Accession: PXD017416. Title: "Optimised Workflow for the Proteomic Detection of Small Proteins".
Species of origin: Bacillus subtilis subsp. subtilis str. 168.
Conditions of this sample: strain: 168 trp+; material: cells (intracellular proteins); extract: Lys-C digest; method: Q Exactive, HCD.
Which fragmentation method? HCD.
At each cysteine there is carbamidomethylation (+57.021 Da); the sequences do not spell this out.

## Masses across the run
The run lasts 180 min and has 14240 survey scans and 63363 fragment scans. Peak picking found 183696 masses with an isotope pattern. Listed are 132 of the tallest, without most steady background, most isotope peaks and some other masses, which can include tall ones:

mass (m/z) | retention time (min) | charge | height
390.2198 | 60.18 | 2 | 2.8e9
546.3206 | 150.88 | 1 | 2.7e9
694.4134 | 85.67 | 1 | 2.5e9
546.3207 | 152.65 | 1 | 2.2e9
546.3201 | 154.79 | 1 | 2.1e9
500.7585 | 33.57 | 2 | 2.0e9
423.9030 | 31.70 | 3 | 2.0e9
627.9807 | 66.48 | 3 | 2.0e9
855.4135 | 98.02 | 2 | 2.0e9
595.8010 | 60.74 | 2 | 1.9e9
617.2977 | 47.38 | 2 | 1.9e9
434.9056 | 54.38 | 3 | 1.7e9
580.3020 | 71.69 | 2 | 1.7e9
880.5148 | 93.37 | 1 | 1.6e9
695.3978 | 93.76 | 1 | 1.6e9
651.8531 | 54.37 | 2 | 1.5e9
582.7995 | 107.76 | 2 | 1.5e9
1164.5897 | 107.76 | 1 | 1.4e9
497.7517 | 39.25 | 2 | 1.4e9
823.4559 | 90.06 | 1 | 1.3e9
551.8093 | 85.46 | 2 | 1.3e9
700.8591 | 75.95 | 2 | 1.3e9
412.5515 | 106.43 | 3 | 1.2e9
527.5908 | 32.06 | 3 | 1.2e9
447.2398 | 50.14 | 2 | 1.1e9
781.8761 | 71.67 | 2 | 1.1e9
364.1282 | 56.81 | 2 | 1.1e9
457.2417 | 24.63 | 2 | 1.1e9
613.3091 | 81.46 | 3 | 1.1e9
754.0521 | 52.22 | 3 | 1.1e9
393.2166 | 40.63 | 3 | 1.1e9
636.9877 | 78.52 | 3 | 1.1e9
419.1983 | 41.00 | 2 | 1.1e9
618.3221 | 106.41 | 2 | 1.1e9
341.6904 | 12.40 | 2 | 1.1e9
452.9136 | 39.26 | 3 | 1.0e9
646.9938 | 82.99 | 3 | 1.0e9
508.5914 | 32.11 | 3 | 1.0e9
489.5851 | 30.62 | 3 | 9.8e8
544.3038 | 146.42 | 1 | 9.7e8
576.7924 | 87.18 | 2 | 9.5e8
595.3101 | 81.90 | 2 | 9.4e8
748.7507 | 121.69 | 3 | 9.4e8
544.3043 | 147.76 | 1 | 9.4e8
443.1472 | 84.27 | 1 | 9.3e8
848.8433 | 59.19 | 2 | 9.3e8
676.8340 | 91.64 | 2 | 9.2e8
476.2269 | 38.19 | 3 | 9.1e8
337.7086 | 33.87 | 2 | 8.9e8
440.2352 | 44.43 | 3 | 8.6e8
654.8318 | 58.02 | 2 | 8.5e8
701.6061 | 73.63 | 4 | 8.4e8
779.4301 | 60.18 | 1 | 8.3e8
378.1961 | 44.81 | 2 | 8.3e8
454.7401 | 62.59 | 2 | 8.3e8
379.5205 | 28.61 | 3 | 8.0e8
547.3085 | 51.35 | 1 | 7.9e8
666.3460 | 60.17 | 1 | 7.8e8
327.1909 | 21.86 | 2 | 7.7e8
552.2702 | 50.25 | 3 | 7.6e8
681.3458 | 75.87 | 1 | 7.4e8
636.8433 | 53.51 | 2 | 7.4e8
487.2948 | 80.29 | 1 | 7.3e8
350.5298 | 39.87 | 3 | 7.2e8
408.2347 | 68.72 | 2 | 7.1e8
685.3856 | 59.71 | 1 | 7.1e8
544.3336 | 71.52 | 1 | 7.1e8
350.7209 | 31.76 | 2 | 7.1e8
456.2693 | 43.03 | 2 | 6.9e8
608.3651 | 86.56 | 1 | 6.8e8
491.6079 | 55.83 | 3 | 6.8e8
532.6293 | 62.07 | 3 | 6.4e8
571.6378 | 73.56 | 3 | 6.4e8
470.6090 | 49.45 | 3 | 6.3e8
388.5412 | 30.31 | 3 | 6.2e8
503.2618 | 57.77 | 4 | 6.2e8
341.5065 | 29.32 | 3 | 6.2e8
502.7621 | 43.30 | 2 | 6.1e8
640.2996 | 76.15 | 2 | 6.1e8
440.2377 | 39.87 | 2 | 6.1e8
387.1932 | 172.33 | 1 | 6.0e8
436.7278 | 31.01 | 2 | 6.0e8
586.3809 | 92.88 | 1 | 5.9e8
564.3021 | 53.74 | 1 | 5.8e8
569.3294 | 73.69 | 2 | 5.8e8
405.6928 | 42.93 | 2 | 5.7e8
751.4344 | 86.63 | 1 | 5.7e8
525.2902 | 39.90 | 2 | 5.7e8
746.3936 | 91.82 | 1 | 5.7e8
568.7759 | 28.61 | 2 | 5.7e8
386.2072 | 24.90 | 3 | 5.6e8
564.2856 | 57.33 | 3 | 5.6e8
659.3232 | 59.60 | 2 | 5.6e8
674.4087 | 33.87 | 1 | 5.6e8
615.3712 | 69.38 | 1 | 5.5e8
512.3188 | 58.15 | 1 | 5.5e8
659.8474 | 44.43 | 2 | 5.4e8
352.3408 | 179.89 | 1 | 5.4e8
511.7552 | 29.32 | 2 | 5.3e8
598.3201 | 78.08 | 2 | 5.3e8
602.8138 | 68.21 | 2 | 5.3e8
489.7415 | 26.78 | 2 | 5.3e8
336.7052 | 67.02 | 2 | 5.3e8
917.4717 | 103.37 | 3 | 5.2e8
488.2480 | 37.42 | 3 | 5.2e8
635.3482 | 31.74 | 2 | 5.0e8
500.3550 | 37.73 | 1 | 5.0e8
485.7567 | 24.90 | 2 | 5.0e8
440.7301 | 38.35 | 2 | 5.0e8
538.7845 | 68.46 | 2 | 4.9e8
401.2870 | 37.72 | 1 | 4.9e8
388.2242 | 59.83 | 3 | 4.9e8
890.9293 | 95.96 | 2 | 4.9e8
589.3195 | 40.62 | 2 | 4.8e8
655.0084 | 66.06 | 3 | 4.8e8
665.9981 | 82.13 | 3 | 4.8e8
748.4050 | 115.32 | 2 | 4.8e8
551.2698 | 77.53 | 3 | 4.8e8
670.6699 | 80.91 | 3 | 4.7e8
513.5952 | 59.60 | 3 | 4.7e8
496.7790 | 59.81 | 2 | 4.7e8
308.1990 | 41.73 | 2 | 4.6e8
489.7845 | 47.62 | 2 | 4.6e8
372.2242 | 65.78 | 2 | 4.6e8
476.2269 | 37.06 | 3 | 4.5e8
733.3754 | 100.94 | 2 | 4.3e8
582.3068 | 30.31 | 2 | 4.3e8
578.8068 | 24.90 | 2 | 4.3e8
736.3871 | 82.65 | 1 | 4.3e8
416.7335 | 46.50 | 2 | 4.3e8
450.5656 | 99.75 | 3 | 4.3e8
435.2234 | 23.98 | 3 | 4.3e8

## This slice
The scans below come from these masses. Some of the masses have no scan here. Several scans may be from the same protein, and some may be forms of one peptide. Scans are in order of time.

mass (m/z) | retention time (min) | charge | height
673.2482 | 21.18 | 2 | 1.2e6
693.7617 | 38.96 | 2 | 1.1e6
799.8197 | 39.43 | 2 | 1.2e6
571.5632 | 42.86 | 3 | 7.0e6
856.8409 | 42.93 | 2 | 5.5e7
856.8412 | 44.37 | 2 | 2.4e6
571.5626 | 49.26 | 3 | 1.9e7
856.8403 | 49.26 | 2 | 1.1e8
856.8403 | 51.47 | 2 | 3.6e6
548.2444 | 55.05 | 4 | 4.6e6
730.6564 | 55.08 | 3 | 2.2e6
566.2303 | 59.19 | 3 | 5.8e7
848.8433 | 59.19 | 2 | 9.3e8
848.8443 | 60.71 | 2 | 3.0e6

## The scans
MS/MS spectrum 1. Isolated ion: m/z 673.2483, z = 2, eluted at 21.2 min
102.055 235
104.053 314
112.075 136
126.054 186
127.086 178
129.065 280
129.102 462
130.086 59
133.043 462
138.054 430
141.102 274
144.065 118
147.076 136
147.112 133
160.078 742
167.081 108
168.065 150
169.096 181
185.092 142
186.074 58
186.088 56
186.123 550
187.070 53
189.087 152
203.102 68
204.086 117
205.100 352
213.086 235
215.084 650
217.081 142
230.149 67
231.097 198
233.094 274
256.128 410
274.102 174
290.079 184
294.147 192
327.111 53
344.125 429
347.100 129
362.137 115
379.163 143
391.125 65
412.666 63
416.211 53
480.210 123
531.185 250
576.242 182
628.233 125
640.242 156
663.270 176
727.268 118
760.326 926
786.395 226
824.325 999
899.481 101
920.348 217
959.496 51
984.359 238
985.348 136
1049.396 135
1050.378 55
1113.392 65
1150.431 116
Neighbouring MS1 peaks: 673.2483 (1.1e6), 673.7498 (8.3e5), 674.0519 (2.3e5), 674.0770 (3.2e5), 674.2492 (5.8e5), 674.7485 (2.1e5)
Annotation:
y1: 147.112
y2: 294.147
y4: 480.210
y5: 640.242
y6: 727.268
y7: 824.325
y7 2+: 412.666
y8: 984.359
y9: 1113.392
b2: 233.094
b3: 362.137
y1-H2O: 129.102
y1-NH3: 130.086
y2-CH4SO: 230.149
y4-CH4SO: 416.211
y5-CH4SO: 576.242
y6-CH4SO: 663.270
y7-CH4SO: 760.326
y9-CH4SO: 1049.396
b2-H2O: 215.084
b3-H2O: 344.125
a2: 205.100
int CGE: 347.100
int TEC: 391.125
int PSCGE: 531.185
immonium E: 102.055
immonium M: 104.053
immonium C(cam): 133.043
Peptide call: MTECPSCGEM[Oxidation]K
Posterior probability: 99%
Alternatives: nothing close
Source protein: Large ribosomal subunit protein bL32 (rpmF, O34687)

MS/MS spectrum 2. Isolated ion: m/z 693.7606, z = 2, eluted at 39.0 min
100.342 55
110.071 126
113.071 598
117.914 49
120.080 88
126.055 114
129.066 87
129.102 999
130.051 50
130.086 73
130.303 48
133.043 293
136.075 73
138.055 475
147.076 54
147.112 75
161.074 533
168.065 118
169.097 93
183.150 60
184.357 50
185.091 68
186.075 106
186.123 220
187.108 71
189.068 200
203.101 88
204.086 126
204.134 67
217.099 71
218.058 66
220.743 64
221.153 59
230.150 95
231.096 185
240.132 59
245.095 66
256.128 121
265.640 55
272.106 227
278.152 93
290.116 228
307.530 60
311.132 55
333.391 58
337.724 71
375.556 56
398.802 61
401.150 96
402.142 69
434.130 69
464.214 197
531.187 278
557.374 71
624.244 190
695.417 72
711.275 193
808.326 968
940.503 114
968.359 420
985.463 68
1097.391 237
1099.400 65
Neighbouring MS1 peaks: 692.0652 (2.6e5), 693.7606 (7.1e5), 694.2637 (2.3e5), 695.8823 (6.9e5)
Annotation:
y1: 147.112
y2: 278.152
y4: 464.214
y5: 624.244
y6: 711.275
y7: 808.326
y8: 968.359
y9: 1097.391
b2: 189.068
b3: 290.116
y1-H2O: 129.102
y1-NH3: 130.086
b3-H2O: 272.106
b4-H2O: 401.150
a2: 161.074
int PSCG: 402.142
int SCGE: 434.130
int PSCGE: 531.187
immonium C(cam): 133.043
Peptide call: GMTECPSCGEMK
Posterior probability: 99%
Alternatives: nothing close
Source protein: Large ribosomal subunit protein bL32 (rpmF, O34687)

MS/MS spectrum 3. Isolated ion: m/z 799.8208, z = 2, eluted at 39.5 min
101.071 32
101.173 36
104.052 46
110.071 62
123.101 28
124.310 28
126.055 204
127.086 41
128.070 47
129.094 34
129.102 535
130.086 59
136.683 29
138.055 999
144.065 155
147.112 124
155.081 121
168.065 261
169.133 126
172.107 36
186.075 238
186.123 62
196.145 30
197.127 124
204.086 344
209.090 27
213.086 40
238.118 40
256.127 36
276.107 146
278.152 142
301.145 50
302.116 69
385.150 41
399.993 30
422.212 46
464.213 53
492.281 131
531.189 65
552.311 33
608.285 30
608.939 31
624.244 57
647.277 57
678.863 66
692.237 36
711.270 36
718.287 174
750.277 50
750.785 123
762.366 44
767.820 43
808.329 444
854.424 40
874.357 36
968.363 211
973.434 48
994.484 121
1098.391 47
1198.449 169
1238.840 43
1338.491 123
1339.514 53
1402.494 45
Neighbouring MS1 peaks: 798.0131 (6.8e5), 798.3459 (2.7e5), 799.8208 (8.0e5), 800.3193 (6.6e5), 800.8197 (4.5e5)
Compared with scan 2, this peptide measures about 212.12 Da heavier. Recurring here: scan 2's y1, y2, y4, y5, y6, y7 and y8.
Annotation:
y1: 147.112
y2: 278.152
y4: 464.213
y5: 624.244
y6: 711.270
y7: 808.329
y8: 968.363
y10: 1198.449
y12: 1402.494
y13 2+: 750.277
b2: 197.127
y1-H2O: 129.102
y1-NH3: 130.086
y13-CH4SO 2+: 718.287
a2: 169.133
precursor-CH4SO 2+: 767.820
int PGM[Oxidation]: 302.116
int PGM[Oxidation]TEC: 692.237
immonium M: 104.052
Peptide call: VPGM[Oxidation]TECPSCGEMK
Posterior probability: 99%
Alternatives: nothing close
Source protein: Large ribosomal subunit protein bL32 (rpmF, O34687)

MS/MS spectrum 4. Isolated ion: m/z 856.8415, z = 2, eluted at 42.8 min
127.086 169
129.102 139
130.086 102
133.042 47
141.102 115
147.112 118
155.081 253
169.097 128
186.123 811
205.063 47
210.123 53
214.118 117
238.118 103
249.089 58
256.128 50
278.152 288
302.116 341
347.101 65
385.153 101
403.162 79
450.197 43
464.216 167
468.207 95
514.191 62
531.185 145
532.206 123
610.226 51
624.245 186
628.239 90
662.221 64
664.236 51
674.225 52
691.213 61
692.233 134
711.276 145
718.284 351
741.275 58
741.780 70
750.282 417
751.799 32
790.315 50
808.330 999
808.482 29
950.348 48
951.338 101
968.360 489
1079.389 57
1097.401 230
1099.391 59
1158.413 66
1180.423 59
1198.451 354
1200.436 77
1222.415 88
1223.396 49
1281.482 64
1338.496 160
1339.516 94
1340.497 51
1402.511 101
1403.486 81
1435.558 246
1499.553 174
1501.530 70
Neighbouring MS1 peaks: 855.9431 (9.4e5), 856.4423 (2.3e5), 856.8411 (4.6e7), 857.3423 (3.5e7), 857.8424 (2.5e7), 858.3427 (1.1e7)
Compared with scan 3, the neutral mass is about 114.04 Da heavier. Recurring here: that scan's y4, y5, y6, y7, y8, y10, y12 and y13 2+.
Annotation:
y1: 147.112
y2: 278.152
y4: 464.216
y5: 624.245
y6: 711.276
y7: 808.330
y8: 968.360
y9: 1097.401
y10: 1198.451
y12: 1402.511
y13: 1499.553
y13 2+: 750.282
b2: 214.118
y1-H2O: 129.102
y1-NH3: 130.086
y7-H2O: 790.315
y8-H2O: 950.348
y8-NH3: 951.338
y9-H2O: 1079.389
y11-CH4SO: 1281.482
y11-H2O 2+: 664.236
y13-CH4SO: 1435.558
y13-CH4SO 2+: 718.284
y13-H2O 2+: 741.275
a2: 186.123
int PG-CO: 127.086
int PG: 155.081
int GM[Oxidation]: 205.063
int M[Oxidation]T: 249.089
int PGM[Oxidation]: 302.116
int CGE: 347.101
int PGM[Oxidation]T: 403.162
int PSCGE: 531.185
int PGM[Oxidation]TE: 532.206
int PSCGEM: 662.221
int PGM[Oxidation]TEC: 692.233
immonium C(cam): 133.042
y13-H2O 2+ isotope: 741.780
Peptide call: NVPGM[Oxidation]TECPSCGEMK
Posterior probability: 99%
Alternatives: nothing close
Source protein: Large ribosomal subunit protein bL32 (rpmF, O34687)

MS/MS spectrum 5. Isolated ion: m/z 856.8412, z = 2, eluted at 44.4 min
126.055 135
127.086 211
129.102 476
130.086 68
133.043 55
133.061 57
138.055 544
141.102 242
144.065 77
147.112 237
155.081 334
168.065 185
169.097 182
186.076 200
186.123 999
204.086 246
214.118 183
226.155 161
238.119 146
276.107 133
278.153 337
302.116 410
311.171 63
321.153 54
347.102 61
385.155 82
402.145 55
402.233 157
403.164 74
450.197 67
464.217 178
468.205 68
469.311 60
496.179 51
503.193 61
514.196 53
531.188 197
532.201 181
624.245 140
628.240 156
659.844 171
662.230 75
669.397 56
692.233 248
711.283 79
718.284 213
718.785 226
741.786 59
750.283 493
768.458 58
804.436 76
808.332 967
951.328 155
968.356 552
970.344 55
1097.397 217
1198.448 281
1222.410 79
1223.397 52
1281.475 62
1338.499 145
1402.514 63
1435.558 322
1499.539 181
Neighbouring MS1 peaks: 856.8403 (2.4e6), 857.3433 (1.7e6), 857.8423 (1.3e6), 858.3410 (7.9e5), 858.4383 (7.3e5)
Same precursor as scan 4, but 2 min later. Recurring here: scan 4's y6, y7, y8, y9, y10, y12, y13 and y13 2+.
Annotation:
y1: 147.112
y2: 278.153
y4: 464.217
y5: 624.245
y6: 711.283
y7: 808.332
y8: 968.356
y9: 1097.397
y10: 1198.448
y12: 1402.514
y13: 1499.539
y13 2+: 750.283
b2: 214.118
b3: 311.171
y1-H2O: 129.102
y1-NH3: 130.086
y8-NH3: 951.328
y13-CH4SO: 1435.558
y13-CH4SO 2+: 718.284
a2: 186.123
int PG-CO: 127.086
int PG: 155.081
int PGM[Oxidation]: 302.116
int CGE: 347.102
int PSCG: 402.145
int PGM[Oxidation]T: 403.164
int PSCGE: 531.188
int PSCGEM: 662.230
int PGM[Oxidation]TEC: 692.233
immonium C(cam): 133.043
y13-CH4SO 2+ isotope: 718.785
Peptide call: NVPGM[Oxidation]TECPSCGEMK
Posterior probability: 99%
Alternatives: nothing close
Source protein: Large ribosomal subunit protein bL32 (rpmF, O34687)

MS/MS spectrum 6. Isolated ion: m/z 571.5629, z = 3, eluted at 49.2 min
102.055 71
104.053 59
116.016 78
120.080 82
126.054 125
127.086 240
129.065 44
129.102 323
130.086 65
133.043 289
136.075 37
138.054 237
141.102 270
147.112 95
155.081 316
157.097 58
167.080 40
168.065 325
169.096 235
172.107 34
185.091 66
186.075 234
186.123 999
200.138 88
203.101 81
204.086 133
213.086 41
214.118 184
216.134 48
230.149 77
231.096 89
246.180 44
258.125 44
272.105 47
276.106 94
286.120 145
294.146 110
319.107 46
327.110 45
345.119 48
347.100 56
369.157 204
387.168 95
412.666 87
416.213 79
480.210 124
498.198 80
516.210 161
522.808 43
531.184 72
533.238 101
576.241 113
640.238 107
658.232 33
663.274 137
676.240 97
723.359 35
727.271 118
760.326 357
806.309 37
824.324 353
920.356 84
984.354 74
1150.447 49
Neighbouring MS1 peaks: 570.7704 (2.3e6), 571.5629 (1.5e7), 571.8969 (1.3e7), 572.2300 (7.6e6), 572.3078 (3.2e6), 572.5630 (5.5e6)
Against scan 1, this peptide measures about 367.18 Da heavier. The peaks in common include that scan's y1, y2, y4, y5, y6, y7, y7 2+ and y8.
Annotation:
y1: 147.112
y2: 294.146
y4: 480.210
y5: 640.238
y6: 727.271
y7: 824.324
y7 2+: 412.666
y8: 984.354
b2: 214.118
y1-H2O: 129.102
y1-NH3: 130.086
y2-CH4SO: 230.149
y4-CH4SO: 416.213
y5-CH4SO: 576.241
y6-CH4SO: 663.274
y7-CH4SO: 760.326
y7-H2O: 806.309
y8-CH4SO: 920.356
y10-CH4SO: 1150.447
a2: 186.123
int PGM: 286.120
int CPS-H2O: 327.110
int CPS: 345.119
int CGE: 347.100
int PGMT: 387.168
int PGMTE: 516.210
int PSCGE: 531.184
int PGMTEC: 676.240
immonium E: 102.055
immonium M: 104.053
immonium C(cam): 133.043
Peptide call: NVPGMTECPSCGEM[Oxidation]K
Posterior probability: 99%
Alternatives: nothing close
Source protein: Large ribosomal subunit protein bL32 (rpmF, O34687)

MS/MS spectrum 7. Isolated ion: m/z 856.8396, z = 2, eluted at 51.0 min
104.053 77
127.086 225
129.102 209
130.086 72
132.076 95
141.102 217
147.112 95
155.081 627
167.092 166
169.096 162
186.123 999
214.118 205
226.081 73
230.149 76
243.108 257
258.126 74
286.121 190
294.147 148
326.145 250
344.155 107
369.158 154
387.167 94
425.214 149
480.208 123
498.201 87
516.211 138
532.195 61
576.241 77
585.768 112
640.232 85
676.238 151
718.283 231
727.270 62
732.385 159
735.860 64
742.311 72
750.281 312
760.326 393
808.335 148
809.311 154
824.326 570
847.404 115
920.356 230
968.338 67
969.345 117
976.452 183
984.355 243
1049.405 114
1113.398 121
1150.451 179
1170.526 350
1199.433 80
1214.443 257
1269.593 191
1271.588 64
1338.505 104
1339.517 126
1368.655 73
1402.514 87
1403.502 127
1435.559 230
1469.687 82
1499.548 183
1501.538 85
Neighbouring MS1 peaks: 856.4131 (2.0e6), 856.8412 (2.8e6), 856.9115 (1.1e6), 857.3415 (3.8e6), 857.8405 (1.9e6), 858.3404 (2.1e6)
The same neutral mass as scan 6, in a different charge state, but 2 min later. Recurring here: that scan's b2, y1, y2, y4, y6, y7 and y8.
Annotation:
y1: 147.112
y2: 294.147
y4: 480.208
y6: 727.270
y7: 824.326
y8: 984.355
y9: 1113.398
y10: 1214.443
y12: 1402.514
y13: 1499.548
y13 2+: 750.281
b2: 214.118
y1-H2O: 129.102
y1-NH3: 130.086
y2-CH4SO: 230.149
y5-CH4SO: 576.241
y7-CH4SO: 760.326
y8-CH4SO: 920.356
y9-CH4SO: 1049.405
y10-CH4SO: 1150.451
y12-CH4SO: 1338.505
y13-CH4SO: 1435.559
y13-CH4SO 2+: 718.283
a2: 186.123
int PGM: 286.121
int PGMT: 387.167
int PGMTE: 516.211
int PGMTEC: 676.238
immonium M: 104.053
y12-CH4SO isotope: 1339.517
Peptide call: NVPGMTECPSCGEM[Oxidation]K
Posterior probability: 99%
Alternatives: nothing close
Source protein: Large ribosomal subunit protein bL32 (rpmF, O34687)

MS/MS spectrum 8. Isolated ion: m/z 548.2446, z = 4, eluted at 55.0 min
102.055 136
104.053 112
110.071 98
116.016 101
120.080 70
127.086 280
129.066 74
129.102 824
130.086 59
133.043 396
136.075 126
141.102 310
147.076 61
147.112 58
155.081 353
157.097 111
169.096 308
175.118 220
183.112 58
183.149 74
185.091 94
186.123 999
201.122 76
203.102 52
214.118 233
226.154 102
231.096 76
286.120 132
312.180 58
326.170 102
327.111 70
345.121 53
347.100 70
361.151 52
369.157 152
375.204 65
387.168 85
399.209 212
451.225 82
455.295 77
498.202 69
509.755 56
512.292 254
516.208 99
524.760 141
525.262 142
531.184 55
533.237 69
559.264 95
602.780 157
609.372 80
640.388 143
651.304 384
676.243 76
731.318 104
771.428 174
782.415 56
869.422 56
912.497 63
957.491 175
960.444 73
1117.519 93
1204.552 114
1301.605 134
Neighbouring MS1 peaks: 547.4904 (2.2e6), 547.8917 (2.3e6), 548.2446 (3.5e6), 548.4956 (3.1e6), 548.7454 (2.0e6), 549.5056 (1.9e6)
Compared with scan 6, this peptide measures about 477.28 Da heavier. Shared peaks include scan 6's b2. Shifted by that mass: scan 6's y2 to 771.428 (y6 here), y4 to 957.491 (y8 here), y5 to 1117.519 (y9 here), y6 to 1204.552 (y10 here), y7 to 1301.605 (y11 here).
Annotation:
y1: 175.118
y2: 312.180
y3: 399.209
y4: 512.292
y5: 640.388
y6: 771.428
y8: 957.491
y9: 1117.519
y9 2+: 559.264
y10: 1204.552
y10 2+: 602.780
y11: 1301.605
y11 2+: 651.304
y12 2+: 731.318
b2: 214.118
a2: 186.123
int PGM: 286.120
int CPS-H2O: 327.111
int CPS: 345.121
int CGE: 347.100
int PGMT: 387.168
int PGMTE: 516.208
int PSCGE: 531.184
int PGMTEC: 676.243
immonium E: 102.055
immonium M: 104.053
immonium H: 110.071
immonium C(cam): 133.043
Peptide call: NVPGMTECPSCGEMKLSHR
Posterior probability: 99%
Alternatives: nothing close
Source protein: Large ribosomal subunit protein bL32 (rpmF, O34687)

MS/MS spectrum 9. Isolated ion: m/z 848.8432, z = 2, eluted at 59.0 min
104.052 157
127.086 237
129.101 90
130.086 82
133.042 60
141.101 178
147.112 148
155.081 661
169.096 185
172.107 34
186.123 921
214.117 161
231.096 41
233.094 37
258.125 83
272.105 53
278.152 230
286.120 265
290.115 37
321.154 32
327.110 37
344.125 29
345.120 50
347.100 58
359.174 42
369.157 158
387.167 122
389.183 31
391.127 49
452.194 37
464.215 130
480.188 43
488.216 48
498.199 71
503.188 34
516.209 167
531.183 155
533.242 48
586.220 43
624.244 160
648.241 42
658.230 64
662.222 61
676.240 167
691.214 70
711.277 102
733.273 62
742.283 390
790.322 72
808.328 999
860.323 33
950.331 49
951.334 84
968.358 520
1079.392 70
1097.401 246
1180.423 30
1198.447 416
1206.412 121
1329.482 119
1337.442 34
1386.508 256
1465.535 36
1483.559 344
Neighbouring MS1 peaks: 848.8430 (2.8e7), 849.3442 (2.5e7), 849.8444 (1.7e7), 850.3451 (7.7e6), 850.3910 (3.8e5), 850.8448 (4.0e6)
Compared with scan 7, the neutral mass is about 15.99 Da lighter. Recurring here: that scan's b2 and y1. Shifted by that mass: scan 7's y2 to 278.152, y4 to 464.215, y6 to 711.277, y7 to 808.328, y8 to 968.358.
Annotation:
y1: 147.112
y2: 278.152
y4: 464.215
y5: 624.244
y6: 711.277
y7: 808.328
y8: 968.358
y9: 1097.401
y10: 1198.447
y11: 1329.482
y12: 1386.508
y13: 1483.559
y13 2+: 742.283
b2: 214.117
y1-H2O: 129.101
y1-NH3: 130.086
y3-H2O: 389.183
y7-H2O: 790.322
y8-NH3: 951.334
y9-H2O: 1079.392
y13-H2O 2+: 733.273
a2: 186.123
int PG-CO: 127.086
int PG: 155.081
int TE: 231.096
int MT: 233.094
int GMT-H2O: 272.105
int PGM: 286.120
int GMT: 290.115
int CPS-H2O: 327.110
int CPS: 345.120
int CGE: 347.100
int PGMT: 387.167
int TEC: 391.127
int PGMTE: 516.209
int PSCGE: 531.183
int PSCGEM: 662.222
int PGMTEC: 676.240
immonium M: 104.052
immonium C(cam): 133.042
Peptide call: NVPGMTECPSCGEMK
Posterior probability: 99%
Alternatives: nothing close
Source protein: Large ribosomal subunit protein bL32 (rpmF, O34687)

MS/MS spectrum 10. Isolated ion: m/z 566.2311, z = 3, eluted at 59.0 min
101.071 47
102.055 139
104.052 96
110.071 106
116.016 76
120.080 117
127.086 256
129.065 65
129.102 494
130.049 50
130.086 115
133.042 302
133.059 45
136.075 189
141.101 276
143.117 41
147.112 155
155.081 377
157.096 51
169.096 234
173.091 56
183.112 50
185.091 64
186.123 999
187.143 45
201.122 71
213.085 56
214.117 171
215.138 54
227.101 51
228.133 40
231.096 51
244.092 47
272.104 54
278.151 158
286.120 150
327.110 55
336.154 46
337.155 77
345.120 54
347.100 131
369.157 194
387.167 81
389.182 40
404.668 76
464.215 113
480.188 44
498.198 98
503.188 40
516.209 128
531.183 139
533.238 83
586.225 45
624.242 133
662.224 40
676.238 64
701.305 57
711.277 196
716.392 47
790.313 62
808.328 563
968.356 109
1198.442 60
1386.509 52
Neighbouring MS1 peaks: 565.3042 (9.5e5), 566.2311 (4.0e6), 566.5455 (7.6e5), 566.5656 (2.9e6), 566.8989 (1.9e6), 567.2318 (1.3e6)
The same neutral mass as scan 9, in a different charge state and at about the same time. Recurring here: scan 9's y2, y4, y5, y6, y7, y8, y10 and y12.
Annotation:
y1: 147.112
y2: 278.151
y4: 464.215
y5: 624.242
y6: 711.277
y7: 808.328
y7 2+: 404.668
y8: 968.356
y10: 1198.442
y12: 1386.509
b2: 214.117
y1-H2O: 129.102
y1-NH3: 130.086
y3-H2O: 389.182
y7-H2O: 790.313
a2: 186.123
int PGM: 286.120
int CPS-H2O: 327.110
int CPS: 345.120
int CGE: 347.100
int PGMT: 387.167
int PGMTE: 516.209
int PSCGE: 531.183
int PSCGEM: 662.224
int PGMTEC: 676.238
immonium E: 102.055
immonium M: 104.052
immonium C(cam): 133.042
Peptide call: NVPGMTECPSCGEMK
Posterior probability: 99%
Alternatives: nothing close
Source protein: Large ribosomal subunit protein bL32 (rpmF, O34687)

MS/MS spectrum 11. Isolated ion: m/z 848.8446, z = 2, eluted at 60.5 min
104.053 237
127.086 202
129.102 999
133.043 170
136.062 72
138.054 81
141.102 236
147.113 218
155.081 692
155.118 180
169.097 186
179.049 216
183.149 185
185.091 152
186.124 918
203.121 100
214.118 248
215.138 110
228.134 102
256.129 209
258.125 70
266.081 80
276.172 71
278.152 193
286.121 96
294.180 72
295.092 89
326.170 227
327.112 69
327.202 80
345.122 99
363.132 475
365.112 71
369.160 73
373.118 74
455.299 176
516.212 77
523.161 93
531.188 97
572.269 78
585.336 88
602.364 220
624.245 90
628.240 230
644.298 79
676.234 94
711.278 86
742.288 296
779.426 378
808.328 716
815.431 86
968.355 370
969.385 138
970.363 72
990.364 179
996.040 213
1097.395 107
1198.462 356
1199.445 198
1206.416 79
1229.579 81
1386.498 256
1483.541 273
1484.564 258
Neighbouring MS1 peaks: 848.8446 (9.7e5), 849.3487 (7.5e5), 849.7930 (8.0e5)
The same precursor as scan 9, but 2 min later. The peaks in common include scan 9's y6, y7, y8, y9, y10, y12, y13 and y13 2+.
Annotation:
y1: 147.113
y2: 278.152
y5: 624.245
y6: 711.278
y7: 808.328
y8: 968.355
y9: 1097.395
y10: 1198.462
y12: 1386.498
y13: 1483.541
y13 2+: 742.288
b2: 214.118
y1-H2O: 129.102
b9-NH3: 969.385
a2: 186.124
int PGM: 286.121
int CPS-H2O: 327.112
int CPS: 345.122
int PGMTE: 516.212
int PSCGE: 531.188
immonium M: 104.053
immonium C(cam): 133.043
Peptide call: NVPGMTECPSCGEMK
Posterior probability: 99%
Alternatives: nothing close
Source protein: Large ribosomal subunit protein bL32 (rpmF, O34687)

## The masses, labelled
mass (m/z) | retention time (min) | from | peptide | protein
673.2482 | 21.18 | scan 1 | MTECPSCGEM[Oxidation]K | rpmF
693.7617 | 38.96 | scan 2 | GMTECPSCGEMK | rpmF
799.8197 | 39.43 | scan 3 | VPGM[Oxidation]TECPSCGEMK | rpmF
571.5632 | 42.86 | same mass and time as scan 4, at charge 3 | NVPGM[Oxidation]TECPSCGEMK | rpmF
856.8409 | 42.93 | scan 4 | NVPGM[Oxidation]TECPSCGEMK | rpmF
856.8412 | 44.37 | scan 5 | NVPGM[Oxidation]TECPSCGEMK | rpmF
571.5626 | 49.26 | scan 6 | NVPGMTECPSCGEM[Oxidation]K | rpmF
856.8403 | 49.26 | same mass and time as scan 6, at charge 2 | NVPGMTECPSCGEM[Oxidation]K | rpmF
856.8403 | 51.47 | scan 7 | NVPGMTECPSCGEM[Oxidation]K | rpmF
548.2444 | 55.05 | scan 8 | NVPGMTECPSCGEMKLSHR | rpmF
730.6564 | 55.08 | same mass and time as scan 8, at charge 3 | NVPGMTECPSCGEMKLSHR | rpmF
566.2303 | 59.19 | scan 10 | NVPGMTECPSCGEMK | rpmF
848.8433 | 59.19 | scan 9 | NVPGMTECPSCGEMK | rpmF
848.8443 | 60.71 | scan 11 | NVPGMTECPSCGEMK | rpmF

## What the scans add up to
- Scans 1, 2, 3, 4, 5, 6, 7, 8, 9, 10 and 11: 5 peptides of Large ribosomal subunit protein bL32 (rpmF, O34687). These scans cover residues 23-41 of its 59 residues.